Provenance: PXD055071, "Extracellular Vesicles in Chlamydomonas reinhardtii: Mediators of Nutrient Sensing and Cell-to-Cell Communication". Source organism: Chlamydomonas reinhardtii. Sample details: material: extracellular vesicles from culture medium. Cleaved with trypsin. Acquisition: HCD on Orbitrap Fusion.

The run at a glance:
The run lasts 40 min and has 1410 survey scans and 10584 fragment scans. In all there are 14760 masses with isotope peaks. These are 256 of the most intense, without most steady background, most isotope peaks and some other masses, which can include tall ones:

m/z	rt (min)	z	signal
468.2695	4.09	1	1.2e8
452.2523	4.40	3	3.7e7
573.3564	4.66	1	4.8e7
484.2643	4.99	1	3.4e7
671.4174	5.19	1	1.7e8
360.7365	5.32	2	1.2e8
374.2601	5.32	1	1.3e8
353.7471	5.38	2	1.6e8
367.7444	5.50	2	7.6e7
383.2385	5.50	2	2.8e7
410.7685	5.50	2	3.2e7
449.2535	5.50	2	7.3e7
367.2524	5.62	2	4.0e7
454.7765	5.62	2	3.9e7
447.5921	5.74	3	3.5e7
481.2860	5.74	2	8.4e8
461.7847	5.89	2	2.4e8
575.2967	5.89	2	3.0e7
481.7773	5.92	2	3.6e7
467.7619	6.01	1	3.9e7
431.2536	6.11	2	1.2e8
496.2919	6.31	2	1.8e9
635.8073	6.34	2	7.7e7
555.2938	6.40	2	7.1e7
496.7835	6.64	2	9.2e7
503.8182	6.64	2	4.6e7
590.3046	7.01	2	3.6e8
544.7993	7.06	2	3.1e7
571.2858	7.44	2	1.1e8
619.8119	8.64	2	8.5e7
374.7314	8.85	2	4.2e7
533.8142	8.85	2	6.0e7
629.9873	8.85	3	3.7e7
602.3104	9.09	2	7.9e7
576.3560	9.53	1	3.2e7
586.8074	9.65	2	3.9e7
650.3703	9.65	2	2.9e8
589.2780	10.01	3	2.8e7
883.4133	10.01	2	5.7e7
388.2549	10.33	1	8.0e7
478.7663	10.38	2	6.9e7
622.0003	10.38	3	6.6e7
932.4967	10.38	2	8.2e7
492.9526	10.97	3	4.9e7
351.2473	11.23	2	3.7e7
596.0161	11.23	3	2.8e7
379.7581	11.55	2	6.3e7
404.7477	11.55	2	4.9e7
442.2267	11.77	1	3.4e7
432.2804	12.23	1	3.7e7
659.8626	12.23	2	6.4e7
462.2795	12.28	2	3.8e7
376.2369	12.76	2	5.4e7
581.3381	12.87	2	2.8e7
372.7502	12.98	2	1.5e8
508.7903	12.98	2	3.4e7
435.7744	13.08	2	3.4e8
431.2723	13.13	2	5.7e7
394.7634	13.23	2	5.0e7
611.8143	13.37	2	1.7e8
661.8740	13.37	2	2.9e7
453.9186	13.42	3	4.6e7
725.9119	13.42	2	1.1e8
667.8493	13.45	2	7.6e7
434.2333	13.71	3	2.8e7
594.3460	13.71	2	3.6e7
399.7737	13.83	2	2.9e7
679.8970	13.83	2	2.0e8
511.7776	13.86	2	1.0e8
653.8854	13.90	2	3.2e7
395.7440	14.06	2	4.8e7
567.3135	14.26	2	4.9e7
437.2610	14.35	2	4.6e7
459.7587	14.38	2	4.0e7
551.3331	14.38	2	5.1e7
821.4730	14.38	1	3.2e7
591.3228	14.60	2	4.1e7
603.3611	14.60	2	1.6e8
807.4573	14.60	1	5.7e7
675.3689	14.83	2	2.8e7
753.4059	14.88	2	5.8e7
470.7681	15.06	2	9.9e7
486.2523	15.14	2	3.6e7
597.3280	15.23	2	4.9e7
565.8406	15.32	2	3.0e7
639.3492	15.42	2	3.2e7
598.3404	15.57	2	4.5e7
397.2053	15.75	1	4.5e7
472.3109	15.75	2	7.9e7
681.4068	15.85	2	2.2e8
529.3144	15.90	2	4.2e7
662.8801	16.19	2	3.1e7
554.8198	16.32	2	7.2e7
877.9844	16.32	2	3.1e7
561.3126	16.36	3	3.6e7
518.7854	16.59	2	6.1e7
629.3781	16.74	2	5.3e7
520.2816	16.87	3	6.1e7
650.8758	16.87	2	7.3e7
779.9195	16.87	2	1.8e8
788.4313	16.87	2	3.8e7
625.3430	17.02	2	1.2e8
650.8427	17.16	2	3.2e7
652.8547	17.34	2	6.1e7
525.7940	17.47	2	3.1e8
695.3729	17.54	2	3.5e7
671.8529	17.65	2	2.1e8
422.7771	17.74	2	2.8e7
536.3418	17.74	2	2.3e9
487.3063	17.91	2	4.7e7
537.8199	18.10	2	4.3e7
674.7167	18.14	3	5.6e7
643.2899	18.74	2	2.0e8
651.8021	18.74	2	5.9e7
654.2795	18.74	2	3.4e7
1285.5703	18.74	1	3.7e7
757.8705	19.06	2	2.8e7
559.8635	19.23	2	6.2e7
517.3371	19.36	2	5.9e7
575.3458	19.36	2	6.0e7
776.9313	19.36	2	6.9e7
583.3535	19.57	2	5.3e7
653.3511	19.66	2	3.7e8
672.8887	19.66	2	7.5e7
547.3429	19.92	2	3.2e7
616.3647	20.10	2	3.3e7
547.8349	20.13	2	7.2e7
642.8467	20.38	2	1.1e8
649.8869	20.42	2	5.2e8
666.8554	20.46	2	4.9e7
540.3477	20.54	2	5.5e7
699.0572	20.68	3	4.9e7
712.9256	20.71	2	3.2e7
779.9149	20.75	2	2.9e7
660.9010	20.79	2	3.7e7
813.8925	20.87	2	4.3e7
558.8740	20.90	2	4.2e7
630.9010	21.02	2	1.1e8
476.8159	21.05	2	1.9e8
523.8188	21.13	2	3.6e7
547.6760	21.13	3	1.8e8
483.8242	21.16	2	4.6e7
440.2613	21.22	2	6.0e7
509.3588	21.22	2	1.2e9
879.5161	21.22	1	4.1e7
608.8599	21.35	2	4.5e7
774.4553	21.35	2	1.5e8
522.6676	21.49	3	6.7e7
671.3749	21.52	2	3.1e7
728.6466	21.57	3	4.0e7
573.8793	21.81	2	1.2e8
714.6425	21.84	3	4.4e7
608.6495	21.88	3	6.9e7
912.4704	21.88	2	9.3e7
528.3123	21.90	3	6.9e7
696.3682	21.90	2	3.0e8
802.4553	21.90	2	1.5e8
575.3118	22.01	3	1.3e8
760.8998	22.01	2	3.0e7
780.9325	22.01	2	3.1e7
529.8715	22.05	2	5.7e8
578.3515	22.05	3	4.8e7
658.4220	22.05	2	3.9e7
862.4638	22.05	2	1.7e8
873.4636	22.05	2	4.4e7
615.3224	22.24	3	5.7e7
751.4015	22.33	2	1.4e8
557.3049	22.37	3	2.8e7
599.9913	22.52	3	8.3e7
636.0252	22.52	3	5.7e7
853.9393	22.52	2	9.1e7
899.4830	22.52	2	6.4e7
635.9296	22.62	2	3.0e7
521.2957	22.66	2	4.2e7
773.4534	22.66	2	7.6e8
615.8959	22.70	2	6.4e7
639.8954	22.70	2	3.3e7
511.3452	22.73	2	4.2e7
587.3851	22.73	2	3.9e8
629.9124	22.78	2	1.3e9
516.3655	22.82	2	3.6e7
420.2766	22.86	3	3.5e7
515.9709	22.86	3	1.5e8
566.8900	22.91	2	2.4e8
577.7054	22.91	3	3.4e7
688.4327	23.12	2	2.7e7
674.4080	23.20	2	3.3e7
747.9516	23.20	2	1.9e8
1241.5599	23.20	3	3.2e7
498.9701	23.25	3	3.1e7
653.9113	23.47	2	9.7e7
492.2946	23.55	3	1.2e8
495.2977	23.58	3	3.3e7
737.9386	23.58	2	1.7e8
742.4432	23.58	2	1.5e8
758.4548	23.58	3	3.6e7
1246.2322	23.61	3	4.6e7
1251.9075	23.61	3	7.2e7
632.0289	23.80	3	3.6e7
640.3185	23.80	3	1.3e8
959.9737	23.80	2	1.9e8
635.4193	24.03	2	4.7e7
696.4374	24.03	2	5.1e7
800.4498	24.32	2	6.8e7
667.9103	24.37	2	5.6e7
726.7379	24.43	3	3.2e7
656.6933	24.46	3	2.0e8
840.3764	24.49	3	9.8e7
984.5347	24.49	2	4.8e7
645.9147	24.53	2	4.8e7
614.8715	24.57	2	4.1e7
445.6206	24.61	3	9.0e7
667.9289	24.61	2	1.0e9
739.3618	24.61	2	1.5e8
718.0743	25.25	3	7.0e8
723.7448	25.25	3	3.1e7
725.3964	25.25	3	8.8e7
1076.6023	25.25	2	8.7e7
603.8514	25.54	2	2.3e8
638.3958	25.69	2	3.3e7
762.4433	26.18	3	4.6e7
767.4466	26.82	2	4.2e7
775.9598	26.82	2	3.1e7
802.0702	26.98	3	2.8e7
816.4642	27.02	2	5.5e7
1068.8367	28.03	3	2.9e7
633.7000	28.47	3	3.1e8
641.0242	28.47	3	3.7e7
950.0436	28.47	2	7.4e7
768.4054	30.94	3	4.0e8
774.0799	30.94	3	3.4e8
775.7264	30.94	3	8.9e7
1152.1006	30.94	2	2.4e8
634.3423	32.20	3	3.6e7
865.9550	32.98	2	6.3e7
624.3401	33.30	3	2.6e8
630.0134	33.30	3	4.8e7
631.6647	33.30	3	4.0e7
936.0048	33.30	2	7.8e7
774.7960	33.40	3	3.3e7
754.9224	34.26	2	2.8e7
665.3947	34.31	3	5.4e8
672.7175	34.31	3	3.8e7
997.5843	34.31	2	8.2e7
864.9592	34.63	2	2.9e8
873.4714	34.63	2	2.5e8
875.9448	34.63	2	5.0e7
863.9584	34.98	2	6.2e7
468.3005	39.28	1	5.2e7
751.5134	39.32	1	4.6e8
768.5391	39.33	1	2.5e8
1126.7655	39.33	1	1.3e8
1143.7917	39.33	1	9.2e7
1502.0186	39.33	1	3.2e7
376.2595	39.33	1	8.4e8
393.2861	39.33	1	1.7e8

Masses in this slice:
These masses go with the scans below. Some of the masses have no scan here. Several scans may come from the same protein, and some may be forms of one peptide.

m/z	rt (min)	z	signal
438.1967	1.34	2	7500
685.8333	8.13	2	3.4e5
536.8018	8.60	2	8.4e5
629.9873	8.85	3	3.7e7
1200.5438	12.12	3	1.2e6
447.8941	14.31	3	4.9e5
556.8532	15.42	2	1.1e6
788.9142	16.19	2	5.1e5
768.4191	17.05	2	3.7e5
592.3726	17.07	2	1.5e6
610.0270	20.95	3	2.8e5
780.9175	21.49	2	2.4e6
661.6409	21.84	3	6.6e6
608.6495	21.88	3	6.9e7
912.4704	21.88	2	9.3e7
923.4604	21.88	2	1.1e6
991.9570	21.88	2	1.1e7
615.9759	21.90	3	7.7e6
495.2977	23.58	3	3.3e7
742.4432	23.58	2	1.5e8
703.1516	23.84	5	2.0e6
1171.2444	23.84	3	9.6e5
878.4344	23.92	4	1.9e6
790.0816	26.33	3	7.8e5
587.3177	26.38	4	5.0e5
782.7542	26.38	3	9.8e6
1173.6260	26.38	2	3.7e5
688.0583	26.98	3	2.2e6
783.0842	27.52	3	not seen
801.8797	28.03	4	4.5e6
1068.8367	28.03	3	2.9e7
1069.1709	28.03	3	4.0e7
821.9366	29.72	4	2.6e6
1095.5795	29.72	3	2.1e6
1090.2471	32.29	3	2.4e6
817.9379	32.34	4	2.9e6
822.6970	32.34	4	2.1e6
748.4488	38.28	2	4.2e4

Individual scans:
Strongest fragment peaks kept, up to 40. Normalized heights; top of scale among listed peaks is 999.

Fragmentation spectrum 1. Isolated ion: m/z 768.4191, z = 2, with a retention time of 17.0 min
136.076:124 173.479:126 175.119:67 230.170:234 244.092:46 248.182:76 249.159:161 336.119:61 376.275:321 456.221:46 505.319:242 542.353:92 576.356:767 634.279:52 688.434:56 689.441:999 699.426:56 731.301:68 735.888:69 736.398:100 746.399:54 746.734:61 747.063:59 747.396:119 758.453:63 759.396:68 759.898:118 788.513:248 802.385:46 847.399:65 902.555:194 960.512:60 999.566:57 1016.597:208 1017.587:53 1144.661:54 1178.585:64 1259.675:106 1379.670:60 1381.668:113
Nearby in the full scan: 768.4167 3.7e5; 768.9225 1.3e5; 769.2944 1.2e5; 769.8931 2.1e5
Labelled peaks:
  376.275 y1
  505.319 y2
  576.356 y3
  689.441 y4
  788.513 y5
  902.555 y6
  1016.597 y7
  1144.661 y9
  1259.675 y10
  634.279 b6
  847.399 b8
  999.566 y7-NH3
  731.301 b7-NH3
  249.159 a2
  759.898 precursor-NH3^2+
  244.092 internal-DGA
  336.119 internal-YDG
  136.076 imm Y
  230.170 whole tag
Possible identities:
1) LYDGANNVIAEK[+229.1629], probability 0.99

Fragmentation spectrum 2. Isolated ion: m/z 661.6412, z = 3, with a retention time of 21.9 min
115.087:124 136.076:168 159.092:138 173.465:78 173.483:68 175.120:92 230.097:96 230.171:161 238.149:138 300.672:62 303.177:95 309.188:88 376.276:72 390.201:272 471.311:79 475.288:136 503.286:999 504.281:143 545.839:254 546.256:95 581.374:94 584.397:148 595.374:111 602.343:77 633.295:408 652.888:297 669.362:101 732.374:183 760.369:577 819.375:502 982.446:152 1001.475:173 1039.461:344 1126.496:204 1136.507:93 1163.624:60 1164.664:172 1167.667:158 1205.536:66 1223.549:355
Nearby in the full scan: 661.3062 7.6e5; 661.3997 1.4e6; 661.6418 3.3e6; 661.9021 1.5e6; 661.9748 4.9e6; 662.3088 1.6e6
Labelled peaks:
  175.120 y1
  303.177 y3
  633.295 y6
  819.375 y7
  982.446 y8
  1039.461 y9
  1126.496 y10
  1223.549 y11
  390.201 b1
  503.286 b2
  760.369 b4
  1001.475 b7
  1205.536 y11-H2O
  475.288 a2
  732.374 a4
  136.076 imm Y
  159.092 imm W
  230.171 whole tag
Possible identities:
1) [+229.1629]-C[+57.0215]IPC[+57.0215]PSGYWSNEGAR, probability 0.99

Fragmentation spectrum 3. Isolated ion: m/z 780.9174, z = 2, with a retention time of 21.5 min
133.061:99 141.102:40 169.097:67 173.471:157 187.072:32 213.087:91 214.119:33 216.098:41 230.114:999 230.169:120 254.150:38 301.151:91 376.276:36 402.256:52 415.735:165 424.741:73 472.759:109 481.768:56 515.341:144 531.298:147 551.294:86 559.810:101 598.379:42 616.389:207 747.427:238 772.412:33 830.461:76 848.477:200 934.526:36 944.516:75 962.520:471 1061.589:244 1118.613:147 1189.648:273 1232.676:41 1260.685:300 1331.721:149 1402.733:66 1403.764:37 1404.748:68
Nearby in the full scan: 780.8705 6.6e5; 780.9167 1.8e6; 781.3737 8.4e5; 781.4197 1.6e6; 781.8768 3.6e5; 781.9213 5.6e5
Labelled peaks:
  133.061 y1
  230.114 y2
  301.151 y3
  402.256 b2
  515.341 b3
  616.389 b4
  747.427 b5
  848.477 b6
  962.520 b7
  1061.589 b8
  1118.613 b9
  1189.648 b10
  1260.685 b11
  1331.721 b12
  213.087 y2-NH3
  598.379 b4-H2O
  830.461 b6-H2O
  944.516 b7-H2O
  934.526 a7
  141.102 internal-AP-CO
  169.097 internal-AP
  214.119 internal-NV
  216.098 internal-TN
  230.169 whole tag
Possible identities:
1) [+229.1629]-TALTMTNVGAAAPN, probability 0.99

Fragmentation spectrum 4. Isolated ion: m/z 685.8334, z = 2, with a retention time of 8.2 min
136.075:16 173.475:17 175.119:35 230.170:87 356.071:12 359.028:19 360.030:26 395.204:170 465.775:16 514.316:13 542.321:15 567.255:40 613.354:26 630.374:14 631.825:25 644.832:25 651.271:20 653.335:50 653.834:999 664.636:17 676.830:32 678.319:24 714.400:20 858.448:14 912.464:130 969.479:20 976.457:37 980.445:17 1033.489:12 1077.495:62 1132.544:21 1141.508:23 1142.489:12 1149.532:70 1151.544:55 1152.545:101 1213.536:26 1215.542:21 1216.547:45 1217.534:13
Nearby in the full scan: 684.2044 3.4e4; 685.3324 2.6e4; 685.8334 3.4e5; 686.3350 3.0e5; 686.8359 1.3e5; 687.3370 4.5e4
Labelled peaks:
  175.119 y1
  395.204 y3
  542.321 b4
  613.354 b5
  714.400 b6
  976.457 b8
  1033.489 b9
  980.445 y10-CH4SO
  912.464 b8-CH4SO
  969.479 b9-CH4SO
  1132.544 b10-CH4SO
  514.316 a4
  653.834 precursor-CH4SO^2+
  676.830 precursor-H2O^2+
  136.075 imm Y
  230.170 whole tag
Possible identities:
1) [+229.1629]-PGGTATM[+15.9949]DGYR, probability 0.99

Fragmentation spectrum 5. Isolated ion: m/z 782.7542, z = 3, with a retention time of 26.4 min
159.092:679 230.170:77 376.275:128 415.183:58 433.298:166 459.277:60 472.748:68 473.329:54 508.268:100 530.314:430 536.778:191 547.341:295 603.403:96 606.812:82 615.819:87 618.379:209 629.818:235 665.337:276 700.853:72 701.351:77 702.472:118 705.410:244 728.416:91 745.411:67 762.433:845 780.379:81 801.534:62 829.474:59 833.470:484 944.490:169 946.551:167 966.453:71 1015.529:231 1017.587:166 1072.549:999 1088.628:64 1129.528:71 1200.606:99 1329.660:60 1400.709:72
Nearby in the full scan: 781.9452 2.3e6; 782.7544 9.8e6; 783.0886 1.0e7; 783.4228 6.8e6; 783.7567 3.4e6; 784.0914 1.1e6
Labelled peaks:
  376.275 y1
  433.298 y2
  547.341 y3
  618.379 y4
  705.410 y5
  762.433 y6
  833.470 y7
  946.551 y8
  1017.587 y9
  1088.628 y10
  459.277 b3
  530.314 b4
  728.416 b6
  944.490 b8
  1015.529 b9
  1072.549 b10
  1329.660 b12
  1400.709 b13
  745.411 y6-NH3
  415.183 internal-PTTD
  159.092 imm W
  230.170 whole tag
Possible identities:
1) [+229.1629]-TGAAPTTDAGWAALAGSANGK[+229.1629], probability 0.99

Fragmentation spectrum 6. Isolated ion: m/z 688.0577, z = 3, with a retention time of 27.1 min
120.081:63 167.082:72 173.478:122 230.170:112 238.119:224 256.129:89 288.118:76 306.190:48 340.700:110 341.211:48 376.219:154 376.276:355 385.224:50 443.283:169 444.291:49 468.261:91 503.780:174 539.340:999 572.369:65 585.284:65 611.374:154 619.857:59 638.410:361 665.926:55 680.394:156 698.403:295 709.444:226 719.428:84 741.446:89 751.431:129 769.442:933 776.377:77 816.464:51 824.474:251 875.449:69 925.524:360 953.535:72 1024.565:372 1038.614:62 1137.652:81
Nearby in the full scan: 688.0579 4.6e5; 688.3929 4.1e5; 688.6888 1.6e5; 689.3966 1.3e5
Labelled peaks:
  376.276 y1
  539.340 y2
  638.410 y3
  709.444 y4
  824.474 y5
  925.524 y6
  1038.614 y7
  443.283 b2
  611.374 b4
  698.403 b5
  769.442 b6
  953.535 b8
  1024.565 b9
  1137.652 b10
  680.394 b5-H2O
  751.431 b6-H2O
  741.446 a6
  238.119 internal-PAS-H2O
  256.129 internal-PAS
  288.118 internal-TDA
  230.170 whole tag
Possible identities:
1) [+229.1629]-VNPASAPSAITDAVYK[+229.1629], probability 0.99

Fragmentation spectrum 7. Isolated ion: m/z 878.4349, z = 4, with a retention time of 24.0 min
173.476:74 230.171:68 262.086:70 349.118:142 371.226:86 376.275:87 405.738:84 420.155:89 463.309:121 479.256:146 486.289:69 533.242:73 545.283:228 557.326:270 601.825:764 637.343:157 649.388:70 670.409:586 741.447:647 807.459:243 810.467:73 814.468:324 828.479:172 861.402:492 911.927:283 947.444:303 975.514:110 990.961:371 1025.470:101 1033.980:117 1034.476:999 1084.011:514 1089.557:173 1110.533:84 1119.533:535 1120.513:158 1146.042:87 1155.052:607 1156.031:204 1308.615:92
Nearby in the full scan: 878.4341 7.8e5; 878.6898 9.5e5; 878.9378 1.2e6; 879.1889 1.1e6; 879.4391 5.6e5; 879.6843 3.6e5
Labelled peaks:
  376.275 y1
  463.309 y2
  649.388 y3
  807.459 y5
  1308.615 y9
  861.402 y12^2+
  911.927 y13^2+
  947.444 y14^2+
  990.961 y15^2+
  1034.476 y16^2+
  1084.011 y17^2+
  1119.533 y18^2+
  1155.052 y19^2+
  486.289 b3
  557.326 b4
  670.409 b5
  741.447 b6
  828.479 b7
  975.514 b8
  1089.557 b9
  1025.470 y16-H2O^2+
  1110.533 y18-H2O^2+
  1146.042 y19-H2O^2+
  810.467 b7-H2O
  262.086 internal-M[+15.9949]N
  349.118 internal-SM[+15.9949]N
  420.155 internal-ASM[+15.9949]N
  230.171 whole tag
Possible identities:
1) [+229.1629]-GQAAIASM[+15.9949]NLAAVSSATPC[+57.0215]RPC[+57.0215]EDGTWSK[+229.1629], probability 0.99

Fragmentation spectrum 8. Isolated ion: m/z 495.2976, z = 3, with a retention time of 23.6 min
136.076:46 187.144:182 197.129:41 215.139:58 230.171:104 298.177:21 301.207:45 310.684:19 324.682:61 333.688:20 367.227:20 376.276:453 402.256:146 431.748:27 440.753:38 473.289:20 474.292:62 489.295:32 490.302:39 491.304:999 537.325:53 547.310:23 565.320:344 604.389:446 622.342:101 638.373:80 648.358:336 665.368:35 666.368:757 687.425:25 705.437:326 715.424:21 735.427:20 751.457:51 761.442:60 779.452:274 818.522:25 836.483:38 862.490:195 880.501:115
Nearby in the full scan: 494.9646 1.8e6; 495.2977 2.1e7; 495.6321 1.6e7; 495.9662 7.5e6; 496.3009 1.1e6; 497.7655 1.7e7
Labelled peaks:
  376.276 y1
  491.304 y2
  604.389 y3
  705.437 y4
  818.522 y5
  301.207 b1
  402.256 b2
  565.320 b3
  666.368 b4
  779.452 b5
  880.501 b6
  473.289 y2-H2O
  687.425 y4-H2O
  547.310 b3-H2O
  648.358 b4-H2O
  761.442 b5-H2O
  862.490 b6-H2O
  537.325 a3
  638.373 a4
  751.457 a5
  489.295 precursor-H2O^3+
  187.144 internal-TL-CO
  197.129 internal-TL-H2O
  215.139 internal-TL
  136.076 imm Y
  230.171 whole tag
Possible identities:
1) [+229.1629]-ATYTLTLDK[+229.1629], probability 0.99

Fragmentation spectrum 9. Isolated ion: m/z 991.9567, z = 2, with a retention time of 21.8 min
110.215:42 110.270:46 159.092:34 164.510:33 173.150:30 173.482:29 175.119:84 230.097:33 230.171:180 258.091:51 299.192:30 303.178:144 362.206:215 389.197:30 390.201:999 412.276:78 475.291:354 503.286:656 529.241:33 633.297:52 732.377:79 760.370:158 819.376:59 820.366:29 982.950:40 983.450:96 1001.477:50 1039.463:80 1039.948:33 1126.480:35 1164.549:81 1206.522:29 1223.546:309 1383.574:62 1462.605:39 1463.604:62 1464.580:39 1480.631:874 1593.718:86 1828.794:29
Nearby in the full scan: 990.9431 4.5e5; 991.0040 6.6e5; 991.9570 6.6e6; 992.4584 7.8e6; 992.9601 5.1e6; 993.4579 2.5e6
Same neutral mass as scan 2, at another charge and at about the same time. The peaks in common include scan 2's b4, b7, y1, y3, y6, y7, y9 and y11.
Labelled peaks:
  175.119 y1
  303.178 y3
  633.297 y6
  819.376 y7
  1039.463 y9
  1223.546 y11
  1383.574 y12
  1480.631 y13
  1593.718 y14
  390.201 b1
  503.286 b2
  760.370 b4
  1001.477 b7
  1164.549 b8
  529.241 y5-NH3
  1206.522 y11-NH3
  1463.604 y13-NH3
  362.206 a1
  475.291 a2
  732.377 a4
  982.950 precursor-H2O^2+
  983.450 precursor-NH3^2+
  230.097 internal-PC[+57.0215]-CO
  258.091 internal-PC[+57.0215]
  159.092 imm W
  230.171 whole tag
Possible identities:
1) [+229.1629]-C[+57.0215]IPC[+57.0215]PSGYWSNEGAR, probability 0.99

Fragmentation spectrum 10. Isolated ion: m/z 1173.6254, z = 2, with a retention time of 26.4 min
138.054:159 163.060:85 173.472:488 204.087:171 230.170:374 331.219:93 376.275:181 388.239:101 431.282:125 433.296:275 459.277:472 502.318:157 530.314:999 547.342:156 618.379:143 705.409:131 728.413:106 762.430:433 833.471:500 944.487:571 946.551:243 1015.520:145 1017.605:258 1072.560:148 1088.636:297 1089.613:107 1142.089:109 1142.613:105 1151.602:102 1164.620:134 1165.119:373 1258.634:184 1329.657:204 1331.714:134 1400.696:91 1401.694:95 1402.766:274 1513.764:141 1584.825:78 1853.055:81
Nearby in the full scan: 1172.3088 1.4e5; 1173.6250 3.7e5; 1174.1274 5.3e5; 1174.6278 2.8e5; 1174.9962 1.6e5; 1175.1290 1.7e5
Same neutral mass as scan 5, at another charge and at about the same time. Shared peaks include that scan's y3, y4, y5, y6, y7, y8, y9 and y10.
Labelled peaks:
  376.275 y1
  433.296 y2
  547.342 y3
  618.379 y4
  705.409 y5
  762.430 y6
  833.471 y7
  946.551 y8
  1017.605 y9
  1088.636 y10
  1331.714 y12
  1402.766 y13
  331.219 b1
  388.239 b2
  459.277 b3
  530.314 b4
  728.413 b6
  944.487 b8
  1015.520 b9
  1072.560 b10
  1258.634 b11
  1329.657 b12
  1400.696 b13
  1513.764 b14
  1584.825 b15
  431.282 a3
  502.318 a4
  1164.620 precursor-H2O^2+
  1165.119 precursor-NH3^2+
  230.170 whole tag
  1401.694 b13 isotope
Possible identities:
1) [+229.1629]-TGAAPTTDAGWAALAGSANGK[+229.1629], probability 0.99

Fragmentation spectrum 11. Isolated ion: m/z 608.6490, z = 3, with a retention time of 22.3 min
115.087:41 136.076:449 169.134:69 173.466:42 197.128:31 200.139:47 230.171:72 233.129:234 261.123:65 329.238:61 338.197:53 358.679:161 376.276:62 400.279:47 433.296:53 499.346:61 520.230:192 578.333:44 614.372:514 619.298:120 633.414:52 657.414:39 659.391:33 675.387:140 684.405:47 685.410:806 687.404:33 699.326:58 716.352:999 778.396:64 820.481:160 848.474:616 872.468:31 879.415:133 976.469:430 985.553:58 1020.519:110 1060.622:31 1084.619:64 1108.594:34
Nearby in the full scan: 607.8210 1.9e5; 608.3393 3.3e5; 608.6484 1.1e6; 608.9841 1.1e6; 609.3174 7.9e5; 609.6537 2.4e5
Labelled peaks:
  520.230 y4
  619.298 y5
  716.352 y6
  358.679 y6^2+
  879.415 y7
  976.469 y8
  329.238 b1
  400.279 b2
  499.346 b3
  614.372 b4
  685.410 b5
  848.474 b6
  1108.594 b8
  699.326 y6-NH3
  657.414 a5
  820.481 a6
  169.134 internal-PV-CO
  197.128 internal-PV
  233.129 internal-YP-CO
  261.123 internal-YP
  136.076 imm Y
  230.171 whole tag
Possible identities:
1) [+229.1629]-VAVDAYPYPVGQC[+57.0215]R, probability 0.99

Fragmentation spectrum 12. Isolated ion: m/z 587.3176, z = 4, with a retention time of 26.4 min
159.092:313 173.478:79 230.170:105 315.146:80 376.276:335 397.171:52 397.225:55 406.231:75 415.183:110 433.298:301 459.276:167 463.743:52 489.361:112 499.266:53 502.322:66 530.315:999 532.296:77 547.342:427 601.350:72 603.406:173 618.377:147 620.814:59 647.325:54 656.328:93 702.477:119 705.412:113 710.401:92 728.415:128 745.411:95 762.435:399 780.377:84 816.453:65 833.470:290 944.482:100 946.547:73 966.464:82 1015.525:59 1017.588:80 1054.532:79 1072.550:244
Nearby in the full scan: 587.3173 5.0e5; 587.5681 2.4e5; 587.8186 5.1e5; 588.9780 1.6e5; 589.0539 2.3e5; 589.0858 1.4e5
The same neutral mass as scan 5, at another charge and at about the same time. Shared peaks include scan 5's y2, y3, y4, y5, y6, y7, y8 and y9.
Labelled peaks:
  376.276 y1
  433.298 y2
  547.342 y3
  618.377 y4
  705.412 y5
  762.435 y6
  833.470 y7
  946.547 y8
  1017.588 y9
  459.276 b3
  530.315 b4
  728.415 b6
  944.482 b8
  1015.525 b9
  1072.550 b10
  601.350 y4-NH3
  745.411 y6-NH3
  710.401 b6-H2O
  1054.532 b10-H2O
  502.322 a4
  315.146 internal-AGW
  415.183 internal-PTTD
  159.092 imm W
  230.170 whole tag
Possible identities:
1) [+229.1629]-TGAAPTTDAGWAALAGSANGK[+229.1629], probability 0.99

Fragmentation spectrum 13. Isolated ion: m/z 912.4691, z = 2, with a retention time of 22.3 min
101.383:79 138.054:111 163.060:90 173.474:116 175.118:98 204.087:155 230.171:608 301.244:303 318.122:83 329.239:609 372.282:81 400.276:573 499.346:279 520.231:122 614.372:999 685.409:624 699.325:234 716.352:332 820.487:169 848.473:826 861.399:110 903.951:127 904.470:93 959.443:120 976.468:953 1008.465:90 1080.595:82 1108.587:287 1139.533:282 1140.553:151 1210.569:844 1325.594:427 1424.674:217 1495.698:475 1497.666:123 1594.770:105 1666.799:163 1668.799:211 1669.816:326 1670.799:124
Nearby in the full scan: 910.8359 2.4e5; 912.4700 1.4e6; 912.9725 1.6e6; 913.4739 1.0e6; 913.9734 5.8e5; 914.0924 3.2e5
The same neutral mass as scan 11, in a different charge state and at about the same time. Shared peaks include that scan's b3, b4, b5, b6, b8, y4, y6 and y8.
Labelled peaks:
  175.118 y1
  520.231 y4
  716.352 y6
  976.468 y8
  1139.533 y9
  1210.569 y10
  1325.594 y11
  1424.674 y12
  1495.698 y13
  329.239 b1
  400.276 b2
  499.346 b3
  614.372 b4
  685.409 b5
  848.473 b6
  1108.587 b8
  318.122 y2-NH3
  699.325 y6-NH3
  959.443 y8-NH3
  301.244 a1
  372.282 a2
  1080.595 a8
  903.951 precursor-NH3^2+
  230.171 whole tag
Possible identities:
1) [+229.1629]-VAVDAYPYPVGQC[+57.0215]R, probability 0.99

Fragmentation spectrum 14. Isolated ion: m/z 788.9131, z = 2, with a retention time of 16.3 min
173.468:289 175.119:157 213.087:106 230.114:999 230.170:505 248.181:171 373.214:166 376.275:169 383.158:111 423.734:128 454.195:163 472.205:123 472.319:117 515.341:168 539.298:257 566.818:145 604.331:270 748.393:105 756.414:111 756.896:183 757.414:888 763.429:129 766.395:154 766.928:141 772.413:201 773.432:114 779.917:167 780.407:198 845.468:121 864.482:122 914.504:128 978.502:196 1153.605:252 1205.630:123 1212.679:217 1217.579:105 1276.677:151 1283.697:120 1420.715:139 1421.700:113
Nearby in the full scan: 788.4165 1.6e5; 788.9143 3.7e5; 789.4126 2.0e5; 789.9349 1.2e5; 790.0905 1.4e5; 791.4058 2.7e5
Compared with scan 3, the neutral mass is about 15.99 Da heavier. The peaks in common include scan 3's b3 and y2. Moved by the same mass: that scan's b5 to 763.429, b6 to 864.482, b7 to 978.502, b10 to 1205.630, b11 to 1276.677.
Labelled peaks:
  230.114 y2
  515.341 b3
  763.429 b5
  864.482 b6
  978.502 b7
  1205.630 b10
  1276.677 b11
  213.087 y2-NH3
  1212.679 b11-CH4SO
  779.917 precursor-H2O^2+
  780.407 precursor-NH3^2+
  230.170 whole tag
Possible identities:
1) [+229.1629]-TALTM[+15.9949]TNVGAAAPN, probability 0.99

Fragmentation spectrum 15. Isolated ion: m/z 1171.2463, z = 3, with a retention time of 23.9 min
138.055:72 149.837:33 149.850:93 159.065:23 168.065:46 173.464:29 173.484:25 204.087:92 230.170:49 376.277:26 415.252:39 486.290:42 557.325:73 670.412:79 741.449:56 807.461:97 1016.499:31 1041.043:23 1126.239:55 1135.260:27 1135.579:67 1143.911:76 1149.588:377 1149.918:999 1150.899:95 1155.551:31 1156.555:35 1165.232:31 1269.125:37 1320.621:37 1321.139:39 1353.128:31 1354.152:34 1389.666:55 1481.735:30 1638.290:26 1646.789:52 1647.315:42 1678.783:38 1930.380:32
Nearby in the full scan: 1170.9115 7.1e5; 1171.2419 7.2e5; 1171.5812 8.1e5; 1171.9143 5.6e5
Labelled peaks:
  376.277 y1
  807.461 y5
  415.252 b2
  486.290 b3
  557.325 b4
  670.412 b5
  741.449 b6
  1149.588 precursor-CH4SO^3+
  1165.232 precursor-NH3^3+
  230.170 whole tag
  1149.918 precursor-CH4SO^3+ isotope
Possible identities:
1) [+229.1629]-GQAAIASM[+15.9949]NLAAVSSATPC[+57.0215]RPC[+57.0215]EDGTWSK[+229.1629] at M+1, probability 0.80
2) [+229.1629]-GQAAIASM[+15.9949]N[+0.9840]LAAVSSATPC[+57.0215]RPC[+57.0215]EDGTWSK[+229.1629], probability 0.05
3) other, probability 0.15
Either deamidation, or the instrument picked a heavier isotope.

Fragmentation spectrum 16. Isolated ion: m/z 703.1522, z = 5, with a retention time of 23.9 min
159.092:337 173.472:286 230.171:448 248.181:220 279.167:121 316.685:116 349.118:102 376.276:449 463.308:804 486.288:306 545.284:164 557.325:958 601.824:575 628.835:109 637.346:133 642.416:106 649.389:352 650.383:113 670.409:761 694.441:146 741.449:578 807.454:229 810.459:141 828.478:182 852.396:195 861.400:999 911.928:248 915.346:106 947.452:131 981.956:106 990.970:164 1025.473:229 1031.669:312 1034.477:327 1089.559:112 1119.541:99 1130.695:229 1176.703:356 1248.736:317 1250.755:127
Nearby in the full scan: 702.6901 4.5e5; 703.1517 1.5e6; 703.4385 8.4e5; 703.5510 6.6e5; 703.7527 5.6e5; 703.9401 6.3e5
Labelled peaks:
  376.276 y1
  463.308 y2
  649.389 y3
  807.454 y5
  861.400 y12^2+
  911.928 y13^2+
  947.452 y14^2+
  990.970 y15^2+
  1034.477 y16^2+
  486.288 b3
  557.325 b4
  670.409 b5
  741.449 b6
  828.478 b7
  1089.559 b9
  316.685 y3-NH3^2+
  852.396 y12-H2O^2+
  981.956 y15-H2O^2+
  1025.473 y16-H2O^2+
  642.416 a5
  349.118 internal-SM[+15.9949]N
  159.092 imm W
  230.171 whole tag
Possible identities:
1) [+229.1629]-GQAAIASM[+15.9949]NLAAVSSATPC[+57.0215]RPC[+57.0215]EDGTWSK[+229.1629] at M+1, probability 0.99

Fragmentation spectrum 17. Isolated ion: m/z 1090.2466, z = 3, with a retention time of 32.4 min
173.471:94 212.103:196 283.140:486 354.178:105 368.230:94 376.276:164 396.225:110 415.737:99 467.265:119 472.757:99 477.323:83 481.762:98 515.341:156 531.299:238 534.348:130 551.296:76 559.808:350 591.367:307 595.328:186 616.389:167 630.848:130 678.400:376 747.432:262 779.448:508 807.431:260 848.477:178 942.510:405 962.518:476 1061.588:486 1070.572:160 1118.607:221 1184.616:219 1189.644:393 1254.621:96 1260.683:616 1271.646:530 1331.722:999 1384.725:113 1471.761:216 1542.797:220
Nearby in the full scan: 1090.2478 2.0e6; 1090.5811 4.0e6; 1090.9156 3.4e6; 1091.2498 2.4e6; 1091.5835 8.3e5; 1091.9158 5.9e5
Compared with scan 3, the neutral mass is about 1707.90 Da heavier. Shared peaks include scan 3's b5, b6, b7, b8, b9, b10, b11 and b12.
Labelled peaks:
  376.276 y1
  477.323 y2
  534.348 y3
  591.367 y4
  678.400 y5
  779.448 y6
  942.510 y7
  1070.572 y8
  1184.616 y9
  1271.646 y10
  1384.725 y11
  1471.761 y12
  515.341 b3
  616.389 b4
  747.432 b5
  848.477 b6
  962.518 b7
  1061.588 b8
  1118.607 b9
  1189.644 b10
  1260.683 b11
  1331.722 b12
  1254.621 y10-NH3
  212.103 internal-PN
  283.140 internal-APN
  354.178 internal-AAPN
  396.225 internal-PNAI
  467.265 internal-PNAIA
Possible identities:
1) [+229.1629]-TALTMTNVGAAAPNAIASLSNQYTSGGTK[+229.1629], probability 0.99

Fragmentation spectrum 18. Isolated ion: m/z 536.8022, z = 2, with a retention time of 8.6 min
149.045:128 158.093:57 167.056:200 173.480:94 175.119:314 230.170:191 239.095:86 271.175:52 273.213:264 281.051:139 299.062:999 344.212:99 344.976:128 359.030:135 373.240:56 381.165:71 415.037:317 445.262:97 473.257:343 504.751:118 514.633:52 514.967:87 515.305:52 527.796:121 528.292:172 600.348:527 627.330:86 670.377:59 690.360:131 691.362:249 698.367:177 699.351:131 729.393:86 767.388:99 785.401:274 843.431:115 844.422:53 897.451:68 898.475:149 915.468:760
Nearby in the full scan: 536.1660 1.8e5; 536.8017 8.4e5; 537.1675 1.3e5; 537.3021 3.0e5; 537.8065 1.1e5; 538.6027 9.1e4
Labelled peaks:
  175.119 y1
  600.348 y6
  729.393 y7
  344.212 b1
  473.257 b2
  627.330 b4
  698.367 b5
  785.401 b6
  158.093 y1-NH3
  271.175 y2-NH3
  767.388 b6-H2O
  445.262 a2
  670.377 a5
  527.796 precursor-H2O^2+
  528.292 precursor-NH3^2+
  230.170 whole tag
Possible identities:
1) [+229.1629]-NEPGASLR, probability 0.99

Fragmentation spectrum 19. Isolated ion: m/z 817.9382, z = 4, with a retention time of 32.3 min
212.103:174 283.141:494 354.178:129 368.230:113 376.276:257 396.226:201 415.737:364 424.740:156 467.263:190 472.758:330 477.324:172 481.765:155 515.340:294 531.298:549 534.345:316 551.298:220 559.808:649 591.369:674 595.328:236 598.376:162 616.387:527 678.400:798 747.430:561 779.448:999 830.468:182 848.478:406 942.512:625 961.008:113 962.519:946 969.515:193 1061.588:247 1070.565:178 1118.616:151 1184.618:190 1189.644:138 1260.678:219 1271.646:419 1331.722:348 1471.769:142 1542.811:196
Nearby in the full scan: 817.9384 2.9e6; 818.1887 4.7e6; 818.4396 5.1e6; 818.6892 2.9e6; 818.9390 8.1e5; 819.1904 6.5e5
The same neutral mass as scan 17, in a different charge state and at about the same time. Recurring here: that scan's y4, y5, y6, y7, y8, y9, y10 and y12.
Labelled peaks:
  376.276 y1
  477.324 y2
  534.345 y3
  591.369 y4
  678.400 y5
  779.448 y6
  942.512 y7
  1070.565 y8
  1184.618 y9
  1271.646 y10
  1471.769 y12
  969.515 y17^2+
  515.340 b3
  616.387 b4
  747.430 b5
  848.478 b6
  962.519 b7
  1061.588 b8
  1118.616 b9
  1189.644 b10
  1260.678 b11
  1331.722 b12
  1542.811 b14
  961.008 y17-NH3^2+
  598.376 b4-H2O
  830.468 b6-H2O
  212.103 internal-PN
  283.141 internal-APN
  354.178 internal-AAPN
  396.226 internal-PNAI
  467.263 internal-PNAIA
Possible identities:
1) [+229.1629]-TALTMTNVGAAAPNAIASLSNQYTSGGTK[+229.1629], probability 0.99

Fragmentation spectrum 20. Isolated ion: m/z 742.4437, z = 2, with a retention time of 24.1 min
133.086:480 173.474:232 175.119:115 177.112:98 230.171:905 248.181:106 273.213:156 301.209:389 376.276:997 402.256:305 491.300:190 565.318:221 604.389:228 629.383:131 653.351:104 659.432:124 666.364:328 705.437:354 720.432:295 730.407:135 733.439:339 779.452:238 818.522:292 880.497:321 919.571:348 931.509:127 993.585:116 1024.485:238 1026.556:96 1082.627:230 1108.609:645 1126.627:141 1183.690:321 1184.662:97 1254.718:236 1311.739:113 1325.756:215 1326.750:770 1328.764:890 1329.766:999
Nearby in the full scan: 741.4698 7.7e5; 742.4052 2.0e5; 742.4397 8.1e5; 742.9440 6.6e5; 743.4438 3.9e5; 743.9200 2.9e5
Same neutral mass as scan 8, in a different charge state. The peaks in common include that scan's b4, b5, b6, y1, y2, y3, y4 and y5.
Labelled peaks:
  376.276 y1
  491.300 y2
  604.389 y3
  705.437 y4
  818.522 y5
  919.571 y6
  1082.627 y7
  1183.690 y8
  301.209 b1
  402.256 b2
  565.318 b3
  666.364 b4
  779.452 b5
  880.497 b6
  993.585 b7
  1108.609 b8
  273.213 a1
  733.439 precursor-H2O^2+
  230.171 whole tag
Possible identities:
1) [+229.1629]-ATYTLTLDK[+229.1629], probability 0.99

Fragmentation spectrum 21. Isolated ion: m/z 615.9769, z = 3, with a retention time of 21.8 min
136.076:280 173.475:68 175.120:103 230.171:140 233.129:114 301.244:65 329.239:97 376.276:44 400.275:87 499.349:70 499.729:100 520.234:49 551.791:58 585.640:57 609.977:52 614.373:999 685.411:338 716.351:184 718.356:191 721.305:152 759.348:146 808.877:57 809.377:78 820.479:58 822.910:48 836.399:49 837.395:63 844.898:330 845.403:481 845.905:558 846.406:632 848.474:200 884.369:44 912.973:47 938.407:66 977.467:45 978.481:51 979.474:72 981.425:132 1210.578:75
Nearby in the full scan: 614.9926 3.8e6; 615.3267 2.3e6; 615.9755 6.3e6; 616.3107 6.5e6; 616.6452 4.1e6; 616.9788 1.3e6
Labelled peaks: none made
Possible identities: no confident match

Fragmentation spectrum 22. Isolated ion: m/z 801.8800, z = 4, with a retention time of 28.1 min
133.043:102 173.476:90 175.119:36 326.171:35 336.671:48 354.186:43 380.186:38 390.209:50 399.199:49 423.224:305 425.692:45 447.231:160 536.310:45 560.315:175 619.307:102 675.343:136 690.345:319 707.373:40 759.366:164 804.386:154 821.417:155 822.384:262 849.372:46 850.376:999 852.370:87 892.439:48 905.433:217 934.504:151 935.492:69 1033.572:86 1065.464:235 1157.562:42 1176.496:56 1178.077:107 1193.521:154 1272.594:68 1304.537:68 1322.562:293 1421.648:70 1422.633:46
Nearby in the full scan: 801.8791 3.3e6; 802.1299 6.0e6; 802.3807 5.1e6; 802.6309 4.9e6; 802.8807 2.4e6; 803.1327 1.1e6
Labelled peaks:
  175.119 y1
  390.209 y3
  447.231 y4
  560.315 y5
  675.343 y6
  804.386 y7
  905.433 y8
  1065.464 y9
  1193.521 y10
  1322.562 y11
  1178.077 y22^2+
  619.307 b3
  690.345 b4
  850.376 b5
  1157.562 b8
  1272.594 b9
  1176.496 y10-NH3
  822.384 a5
  326.171 internal-PLD
  423.224 internal-PPLD
  536.310 internal-PPLDL
  133.043 imm C(cam)
Possible identities:
1) [+229.1629]-QC[+57.0215]TAC[+57.0215]PPLDLGGGNLVEQC[+57.0215]TEDLGSQR, probability 0.99

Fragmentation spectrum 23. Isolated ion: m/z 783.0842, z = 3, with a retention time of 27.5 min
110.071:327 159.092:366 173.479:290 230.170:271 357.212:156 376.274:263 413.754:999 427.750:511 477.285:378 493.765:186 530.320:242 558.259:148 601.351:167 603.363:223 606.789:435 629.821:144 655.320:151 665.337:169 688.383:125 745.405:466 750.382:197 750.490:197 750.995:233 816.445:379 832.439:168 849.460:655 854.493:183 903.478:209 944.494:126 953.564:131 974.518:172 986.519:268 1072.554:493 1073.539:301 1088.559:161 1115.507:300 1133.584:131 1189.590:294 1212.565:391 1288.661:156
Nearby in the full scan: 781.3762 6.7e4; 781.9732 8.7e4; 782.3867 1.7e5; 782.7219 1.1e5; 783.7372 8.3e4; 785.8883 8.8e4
Labelled peaks:
  376.274 y1
  530.320 b4
  944.494 b8
  1072.554 b10
  601.351 y4-H2O
  688.383 y5-H2O
  745.405 y6-H2O
  816.445 y7-H2O
  159.092 imm W
  230.170 whole tag
Possible identities:
1) [+229.1629]-TGAAPTTDAGWAALAGSAN[+0.9840]GK[+229.1629], probability 0.45
2) [+229.1629]-TGAAPTTDAGWAALAGSANGK[+229.1629] at M+1, probability 0.05
3) other, probability 0.50
Either deamidation, or the instrument picked a heavier isotope.

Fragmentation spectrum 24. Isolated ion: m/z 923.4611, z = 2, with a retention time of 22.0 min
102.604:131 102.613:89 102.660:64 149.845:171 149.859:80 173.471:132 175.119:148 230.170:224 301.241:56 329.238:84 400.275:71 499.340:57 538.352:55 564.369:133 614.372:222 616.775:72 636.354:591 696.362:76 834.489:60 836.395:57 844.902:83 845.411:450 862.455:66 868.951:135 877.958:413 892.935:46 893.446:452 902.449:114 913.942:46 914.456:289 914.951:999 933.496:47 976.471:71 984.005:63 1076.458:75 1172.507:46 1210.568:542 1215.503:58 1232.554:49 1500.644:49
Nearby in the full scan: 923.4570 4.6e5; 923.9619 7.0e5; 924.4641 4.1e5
Labelled peaks:
  175.119 y1
  976.471 y8
  1210.568 y10
  329.238 b1
  400.275 b2
  499.340 b3
  636.354 b4
  1500.644 y13-NH3
  301.241 a1
  914.456 precursor-H2O^2+
  914.951 precursor-NH3^2+
  230.170 whole tag
Possible identities:
1) [+229.1629]-VAVDAYPYPVGQC[+57.0215]R with a sodium ion in place of a proton (+21.982 Da) (unlocalised), probability 0.40
2) other, probability 0.60

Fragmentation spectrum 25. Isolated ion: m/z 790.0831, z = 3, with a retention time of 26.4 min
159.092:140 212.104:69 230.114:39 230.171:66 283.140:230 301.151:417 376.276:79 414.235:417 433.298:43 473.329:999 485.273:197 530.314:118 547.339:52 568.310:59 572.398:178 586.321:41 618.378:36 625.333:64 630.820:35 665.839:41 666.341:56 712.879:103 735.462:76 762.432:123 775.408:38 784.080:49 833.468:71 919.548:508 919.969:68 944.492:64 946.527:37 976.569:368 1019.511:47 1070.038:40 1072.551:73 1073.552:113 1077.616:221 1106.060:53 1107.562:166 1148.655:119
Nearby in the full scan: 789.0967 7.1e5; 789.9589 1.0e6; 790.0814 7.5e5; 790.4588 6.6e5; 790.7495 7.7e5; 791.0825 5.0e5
Labelled peaks: none made
Possible identities: no reliable match

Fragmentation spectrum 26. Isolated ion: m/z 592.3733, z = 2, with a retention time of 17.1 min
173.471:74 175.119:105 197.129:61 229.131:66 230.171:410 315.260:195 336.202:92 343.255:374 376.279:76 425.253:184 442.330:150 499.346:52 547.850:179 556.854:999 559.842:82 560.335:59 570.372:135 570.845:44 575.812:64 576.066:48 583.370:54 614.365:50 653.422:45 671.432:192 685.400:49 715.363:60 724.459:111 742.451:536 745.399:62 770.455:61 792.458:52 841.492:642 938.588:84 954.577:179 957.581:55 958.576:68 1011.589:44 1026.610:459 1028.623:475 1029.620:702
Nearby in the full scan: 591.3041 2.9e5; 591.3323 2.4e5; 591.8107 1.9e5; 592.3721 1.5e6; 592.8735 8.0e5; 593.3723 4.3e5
Labelled peaks:
  614.365 y6
  685.400 y7
  841.492 y9
  343.255 b1
  442.330 b2
  499.346 b3
  671.432 b5
  938.588 b8
  547.850 b9^2+
  229.131 y2-NH3
  425.253 y4-NH3
  653.422 b5-H2O
  724.459 b6-H2O
  315.260 a1
  583.370 precursor-H2O^2+
  230.171 whole tag
Possible identities:
1) [+229.1629]-IVGATAPVRA, probability 0.99

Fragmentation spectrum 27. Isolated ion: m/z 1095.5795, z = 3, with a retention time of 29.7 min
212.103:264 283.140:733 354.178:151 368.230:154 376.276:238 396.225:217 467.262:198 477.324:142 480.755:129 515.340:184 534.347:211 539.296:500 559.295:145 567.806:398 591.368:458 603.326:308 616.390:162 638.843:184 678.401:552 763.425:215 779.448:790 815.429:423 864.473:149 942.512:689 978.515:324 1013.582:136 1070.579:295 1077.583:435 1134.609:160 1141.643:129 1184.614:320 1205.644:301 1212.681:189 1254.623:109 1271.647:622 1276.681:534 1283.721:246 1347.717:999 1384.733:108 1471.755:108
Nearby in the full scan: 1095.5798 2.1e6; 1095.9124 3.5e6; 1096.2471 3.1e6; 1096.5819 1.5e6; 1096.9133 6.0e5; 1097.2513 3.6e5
Compared with scan 19, the neutral mass is about 15.99 Da heavier. The peaks in common include that scan's y4, y5, y6, y7, y8, y9, y10 and y12. Shifted by that mass: scan 19's b5 to 763.425, b6 to 864.473, b7 to 978.515, b8 to 1077.583, b9 to 1134.609.
Labelled peaks:
  376.276 y1
  477.324 y2
  534.347 y3
  591.368 y4
  678.401 y5
  779.448 y6
  942.512 y7
  1070.579 y8
  1184.614 y9
  1271.647 y10
  1384.733 y11
  1471.755 y12
  515.340 b3
  616.390 b4
  763.425 b5
  864.473 b6
  978.515 b7
  1077.583 b8
  1134.609 b9
  1205.644 b10
  1276.681 b11
  1347.717 b12
  1254.623 y10-NH3
  1013.582 b8-CH4SO
  1141.643 b10-CH4SO
  1212.681 b11-CH4SO
  1283.721 b12-CH4SO
  212.103 internal-PN
  283.140 internal-APN
  354.178 internal-AAPN
  396.225 internal-PNAI
  467.262 internal-PNAIA
Possible identities:
1) [+229.1629]-TALTM[+15.9949]TNVGAAAPNAIASLSNQYTSGGTK[+229.1629], probability 0.99

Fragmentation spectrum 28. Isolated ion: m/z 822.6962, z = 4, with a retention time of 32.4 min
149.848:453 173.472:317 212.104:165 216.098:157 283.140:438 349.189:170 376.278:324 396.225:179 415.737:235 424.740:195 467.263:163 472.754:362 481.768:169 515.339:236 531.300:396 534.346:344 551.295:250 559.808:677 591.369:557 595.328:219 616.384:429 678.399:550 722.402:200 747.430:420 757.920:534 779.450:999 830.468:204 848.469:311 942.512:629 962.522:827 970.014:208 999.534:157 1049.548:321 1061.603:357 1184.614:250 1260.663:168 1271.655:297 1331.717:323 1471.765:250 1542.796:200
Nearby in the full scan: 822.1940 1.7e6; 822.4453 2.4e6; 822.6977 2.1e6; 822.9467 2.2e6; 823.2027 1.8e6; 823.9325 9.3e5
Labelled peaks:
  376.278 y1
  534.346 y3
  591.369 y4
  678.399 y5
  779.450 y6
  942.512 y7
  1184.614 y9
  1271.655 y10
  1471.765 y12
  1542.796 y13
  515.339 b3
  616.384 b4
  747.430 b5
  848.469 b6
  962.522 b7
  1061.603 b8
  1331.717 b12
  830.468 b6-H2O
  216.098 internal-TN
Possible identities:
1) [+229.1629]-TALTMTNVGAAAP[+15.9949]NAIASLSNQYTSGGTK[+229.1629] at M+3, probability 0.90

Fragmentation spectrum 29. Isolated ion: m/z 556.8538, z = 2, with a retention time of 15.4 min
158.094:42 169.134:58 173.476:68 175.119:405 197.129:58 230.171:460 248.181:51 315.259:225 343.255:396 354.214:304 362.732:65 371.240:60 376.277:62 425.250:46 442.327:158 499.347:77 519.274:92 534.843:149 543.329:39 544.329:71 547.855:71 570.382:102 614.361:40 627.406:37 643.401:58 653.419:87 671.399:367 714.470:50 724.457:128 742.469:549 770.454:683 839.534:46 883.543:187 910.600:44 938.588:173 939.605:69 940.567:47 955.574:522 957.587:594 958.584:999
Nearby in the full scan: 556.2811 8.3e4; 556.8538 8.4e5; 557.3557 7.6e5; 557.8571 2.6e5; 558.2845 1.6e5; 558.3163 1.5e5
Against scan 26, the neutral mass is about 71.04 Da lighter. Recurring here: that scan's b1, b2, b3 and b8. Moved by the same mass: scan 26's y6 to 543.329 (y5 here), y7 to 614.361 (y6 here), y9 to 770.454 (y8 here).
Labelled peaks:
  175.119 y1
  371.240 y3
  543.329 y5
  614.361 y6
  770.454 y8
  343.255 b1
  442.327 b2
  499.347 b3
  570.382 b4
  742.469 b6
  839.534 b7
  938.588 b8
  158.094 y1-NH3
  354.214 y3-NH3
  425.250 y4-NH3
  653.419 b5-H2O
  724.457 b6-H2O
  315.259 a1
  714.470 a6
  910.600 a8
  547.855 precursor-H2O^2+
  169.134 internal-PV-CO
  197.129 internal-PV
  230.171 whole tag
Possible identities:
1) [+229.1629]-IVGATAPVR, probability 0.99

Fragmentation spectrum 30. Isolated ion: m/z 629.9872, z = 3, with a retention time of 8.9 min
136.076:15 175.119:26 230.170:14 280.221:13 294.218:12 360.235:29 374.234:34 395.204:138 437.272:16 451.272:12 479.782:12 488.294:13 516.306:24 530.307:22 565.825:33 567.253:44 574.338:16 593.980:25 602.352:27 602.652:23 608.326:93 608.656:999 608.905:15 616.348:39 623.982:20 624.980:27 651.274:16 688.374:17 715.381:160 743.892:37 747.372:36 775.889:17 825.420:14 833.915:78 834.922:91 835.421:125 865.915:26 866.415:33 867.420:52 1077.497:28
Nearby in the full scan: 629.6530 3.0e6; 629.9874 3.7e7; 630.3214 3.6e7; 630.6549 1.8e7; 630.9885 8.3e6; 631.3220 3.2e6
Labelled peaks:
  175.119 y1
  395.204 y3
  651.274 y12^2+
  294.218 b1^2+
  374.234 b2^2+
  451.272 b4^2+
  479.782 b5^2+
  530.307 b6^2+
  565.825 b7^2+
  616.348 b8^2+
  775.889 b11^2+
  1077.497 y11-CH4SO
  608.656 precursor-CH4SO^3+
  623.982 precursor-H2O^3+
  136.076 imm Y
  230.170 whole tag
Possible identities:
1) [+229.1629]-K[+229.1629]C[+57.0215]PGGTATM[+15.9949]DGYR, probability 0.99

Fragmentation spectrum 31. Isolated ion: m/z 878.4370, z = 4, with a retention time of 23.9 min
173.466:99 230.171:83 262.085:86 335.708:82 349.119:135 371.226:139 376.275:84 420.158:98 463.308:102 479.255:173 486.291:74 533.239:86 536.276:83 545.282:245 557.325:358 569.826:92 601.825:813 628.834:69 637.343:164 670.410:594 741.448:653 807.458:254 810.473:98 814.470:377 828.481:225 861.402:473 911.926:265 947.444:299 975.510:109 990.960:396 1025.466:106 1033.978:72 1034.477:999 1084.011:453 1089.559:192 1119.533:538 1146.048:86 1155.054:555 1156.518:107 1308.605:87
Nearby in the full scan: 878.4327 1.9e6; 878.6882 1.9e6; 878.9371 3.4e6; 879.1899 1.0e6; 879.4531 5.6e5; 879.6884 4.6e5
Same precursor as scan 7 and at about the same time. Recurring here: that scan's y12^2+, y13^2+, y14^2+, y15^2+, y16^2+, y17^2+, y18^2+ and y19^2+.
Labelled peaks:
  376.275 y1
  463.308 y2
  807.458 y5
  1308.605 y9
  861.402 y12^2+
  911.926 y13^2+
  947.444 y14^2+
  990.960 y15^2+
  1034.477 y16^2+
  1084.011 y17^2+
  1119.533 y18^2+
  1155.054 y19^2+
  486.291 b3
  557.325 b4
  670.410 b5
  741.448 b6
  828.481 b7
  975.510 b8
  1089.559 b9
  1025.466 y16-H2O^2+
  1146.048 y19-H2O^2+
  810.473 b7-H2O
  262.085 internal-M[+15.9949]N
  349.119 internal-SM[+15.9949]N
  420.158 internal-ASM[+15.9949]N
  230.171 whole tag
Possible identities:
1) [+229.1629]-GQAAIASM[+15.9949]NLAAVSSATPC[+57.0215]RPC[+57.0215]EDGTWSK[+229.1629], probability 0.99

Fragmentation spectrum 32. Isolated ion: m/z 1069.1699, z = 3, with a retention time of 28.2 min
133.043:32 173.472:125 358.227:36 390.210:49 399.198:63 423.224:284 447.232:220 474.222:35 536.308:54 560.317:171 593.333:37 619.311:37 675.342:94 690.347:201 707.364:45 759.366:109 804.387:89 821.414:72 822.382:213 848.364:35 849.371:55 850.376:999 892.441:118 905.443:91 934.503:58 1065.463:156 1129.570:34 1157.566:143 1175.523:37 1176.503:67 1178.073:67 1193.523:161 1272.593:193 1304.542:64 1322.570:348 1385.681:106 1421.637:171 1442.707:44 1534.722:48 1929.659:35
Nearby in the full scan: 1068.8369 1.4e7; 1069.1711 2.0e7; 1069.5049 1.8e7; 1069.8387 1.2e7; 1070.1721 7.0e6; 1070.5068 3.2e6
Labelled peaks:
  390.210 y3
  447.232 y4
  560.317 y5
  675.342 y6
  804.387 y7
  905.443 y8
  1065.463 y9
  1193.523 y10
  1322.570 y11
  1421.637 y12
  1534.722 y13
  1178.073 y22^2+
  358.227 b1
  619.311 b3
  690.347 b4
  850.376 b5
  1157.566 b8
  1272.593 b9
  1385.681 b10
  1442.707 b11
  1175.523 y10-H2O
  1176.503 y10-NH3
  822.382 a5
  1129.570 a8
  423.224 internal-PPLD
  536.308 internal-PPLDL
  593.333 internal-PPLDLG
  133.043 imm C(cam)
Possible identities:
1) [+229.1629]-QC[+57.0215]TAC[+57.0215]PPLDLGGGNLVEQC[+57.0215]TEDLGSQR at M+1, probability 0.99

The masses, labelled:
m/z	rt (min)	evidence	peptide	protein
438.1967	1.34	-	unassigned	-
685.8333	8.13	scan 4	[+229.1629]-PGGTATM[+15.9949]DGYR	Tyrosine-protein kinase ephrin type A/B receptor-like domain-containing protein (A8J9H7)
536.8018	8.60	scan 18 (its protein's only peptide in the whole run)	[+229.1629]-NEPGASLR	VASt domain-containing protein (A0A2K3CQX9) (rests on one peptide)
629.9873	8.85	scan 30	[+229.1629]-K[+229.1629]C[+57.0215]PGGTATM[+15.9949]DGYR	Tyrosine-protein kinase ephrin type A/B receptor-like domain-containing protein (A8J9H7)
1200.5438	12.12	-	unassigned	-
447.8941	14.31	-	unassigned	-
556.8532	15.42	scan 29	[+229.1629]-IVGATAPVR	pyruvate dehydrogenase (acetyl-transferring) (A0A2K3DYL5)
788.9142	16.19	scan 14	[+229.1629]-TALTM[+15.9949]TNVGAAAPN	Tyrosine-protein kinase ephrin type A/B receptor-like domain-containing protein (A8J9H7)
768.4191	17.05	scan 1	LYDGANNVIAEK[+229.1629]	Tyrosine-protein kinase ephrin type A/B receptor-like domain-containing protein (A8J9H7)
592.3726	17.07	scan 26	[+229.1629]-IVGATAPVRA	pyruvate dehydrogenase (acetyl-transferring) (A0A2K3DYL5)
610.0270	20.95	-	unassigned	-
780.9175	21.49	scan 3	[+229.1629]-TALTMTNVGAAAPN	Tyrosine-protein kinase ephrin type A/B receptor-like domain-containing protein (A8J9H7)
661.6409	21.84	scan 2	[+229.1629]-C[+57.0215]IPC[+57.0215]PSGYWSNEGAR	Tyrosine-protein kinase ephrin type A/B receptor-like domain-containing protein (A8J9H7)
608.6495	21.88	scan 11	[+229.1629]-VAVDAYPYPVGQC[+57.0215]R	Tyrosine-protein kinase ephrin type A/B receptor-like domain-containing protein (A8J9H7)
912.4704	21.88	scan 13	[+229.1629]-VAVDAYPYPVGQC[+57.0215]R	Tyrosine-protein kinase ephrin type A/B receptor-like domain-containing protein (A8J9H7)
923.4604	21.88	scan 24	[+229.1629]-VAVDAYPYPVGQC[+57.0215]R with a sodium ion in place of a proton (+21.982 Da); the site is not settled (only a guess)	Tyrosine-protein kinase ephrin type A/B receptor-like domain-containing protein (A8J9H7), if the peptide is right
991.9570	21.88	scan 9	[+229.1629]-C[+57.0215]IPC[+57.0215]PSGYWSNEGAR	Tyrosine-protein kinase ephrin type A/B receptor-like domain-containing protein (A8J9H7)
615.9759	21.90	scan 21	unassigned	-
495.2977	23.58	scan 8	[+229.1629]-ATYTLTLDK[+229.1629]	Tyrosine-protein kinase ephrin type A/B receptor-like domain-containing protein (A8J9H7)
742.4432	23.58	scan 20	[+229.1629]-ATYTLTLDK[+229.1629]	Tyrosine-protein kinase ephrin type A/B receptor-like domain-containing protein (A8J9H7)
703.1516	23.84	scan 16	[+229.1629]-GQAAIASM[+15.9949]NLAAVSSATPC[+57.0215]RPC[+57.0215]EDGTWSK[+229.1629] at M+1	Tyrosine-protein kinase ephrin type A/B receptor-like domain-containing protein (A8J9H7)
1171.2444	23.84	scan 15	[+229.1629]-GQAAIASM[+15.9949]NLAAVSSATPC[+57.0215]RPC[+57.0215]EDGTWSK[+229.1629] at M+1 (uncertain)	Tyrosine-protein kinase ephrin type A/B receptor-like domain-containing protein (A8J9H7)
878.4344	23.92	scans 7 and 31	[+229.1629]-GQAAIASM[+15.9949]NLAAVSSATPC[+57.0215]RPC[+57.0215]EDGTWSK[+229.1629]	Tyrosine-protein kinase ephrin type A/B receptor-like domain-containing protein (A8J9H7)
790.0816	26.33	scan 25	unassigned	-
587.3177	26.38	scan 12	[+229.1629]-TGAAPTTDAGWAALAGSANGK[+229.1629]	Tyrosine-protein kinase ephrin type A/B receptor-like domain-containing protein (A8J9H7)
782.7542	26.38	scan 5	[+229.1629]-TGAAPTTDAGWAALAGSANGK[+229.1629]	Tyrosine-protein kinase ephrin type A/B receptor-like domain-containing protein (A8J9H7)
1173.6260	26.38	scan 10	[+229.1629]-TGAAPTTDAGWAALAGSANGK[+229.1629]	Tyrosine-protein kinase ephrin type A/B receptor-like domain-containing protein (A8J9H7)
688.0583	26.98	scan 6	[+229.1629]-VNPASAPSAITDAVYK[+229.1629]	Tyrosine-protein kinase ephrin type A/B receptor-like domain-containing protein (A8J9H7)
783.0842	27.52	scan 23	[+229.1629]-TGAAPTTDAGWAALAGSAN[+0.9840]GK[+229.1629] (only a guess)	Tyrosine-protein kinase ephrin type A/B receptor-like domain-containing protein (A8J9H7), if the peptide is right
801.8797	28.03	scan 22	[+229.1629]-QC[+57.0215]TAC[+57.0215]PPLDLGGGNLVEQC[+57.0215]TEDLGSQR	Tyrosine-protein kinase ephrin type A/B receptor-like domain-containing protein (A8J9H7)
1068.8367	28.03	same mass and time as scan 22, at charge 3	[+229.1629]-QC[+57.0215]TAC[+57.0215]PPLDLGGGNLVEQC[+57.0215]TEDLGSQR	Tyrosine-protein kinase ephrin type A/B receptor-like domain-containing protein (A8J9H7)
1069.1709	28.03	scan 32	[+229.1629]-QC[+57.0215]TAC[+57.0215]PPLDLGGGNLVEQC[+57.0215]TEDLGSQR at M+1	Tyrosine-protein kinase ephrin type A/B receptor-like domain-containing protein (A8J9H7)
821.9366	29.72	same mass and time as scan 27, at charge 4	[+229.1629]-TALTM[+15.9949]TNVGAAAPNAIASLSNQYTSGGTK[+229.1629]	Tyrosine-protein kinase ephrin type A/B receptor-like domain-containing protein (A8J9H7)
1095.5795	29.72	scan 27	[+229.1629]-TALTM[+15.9949]TNVGAAAPNAIASLSNQYTSGGTK[+229.1629]	Tyrosine-protein kinase ephrin type A/B receptor-like domain-containing protein (A8J9H7)
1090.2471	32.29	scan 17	[+229.1629]-TALTMTNVGAAAPNAIASLSNQYTSGGTK[+229.1629]	Tyrosine-protein kinase ephrin type A/B receptor-like domain-containing protein (A8J9H7)
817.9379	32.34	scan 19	[+229.1629]-TALTMTNVGAAAPNAIASLSNQYTSGGTK[+229.1629]	Tyrosine-protein kinase ephrin type A/B receptor-like domain-containing protein (A8J9H7)
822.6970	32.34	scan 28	[+229.1629]-TALTMTNVGAAAP[+15.9949]NAIASLSNQYTSGGTK[+229.1629] at M+3	Tyrosine-protein kinase ephrin type A/B receptor-like domain-containing protein (A8J9H7)
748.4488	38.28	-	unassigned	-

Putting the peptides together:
- Scans 1, 2, 3, 4, 5, 6, 7, 8, 9, 10, 11, 12, 13, 14, 15, 16, 17, 19, 20, 22, 27, 28, 30, 31 and 32: 12 peptides of Tyrosine-protein kinase ephrin type A/B receptor-like domain-containing protein (CHLRE_16g650600v5, A8J9H7). These scans cover residues 43-51, 363-374, 433-461, 667-687, 1060-1075, 1201-1242, 1371-1399 and 1810-1836 of its 1987 residues. Scans 23 and 24 may belong here too.
- Scans 26 and 29: 2 peptides of pyruvate dehydrogenase (acetyl-transferring) (CHLRE_03g194200v5, A0A2K3DYL5). These scans cover residues 361-370 of its 370 residues.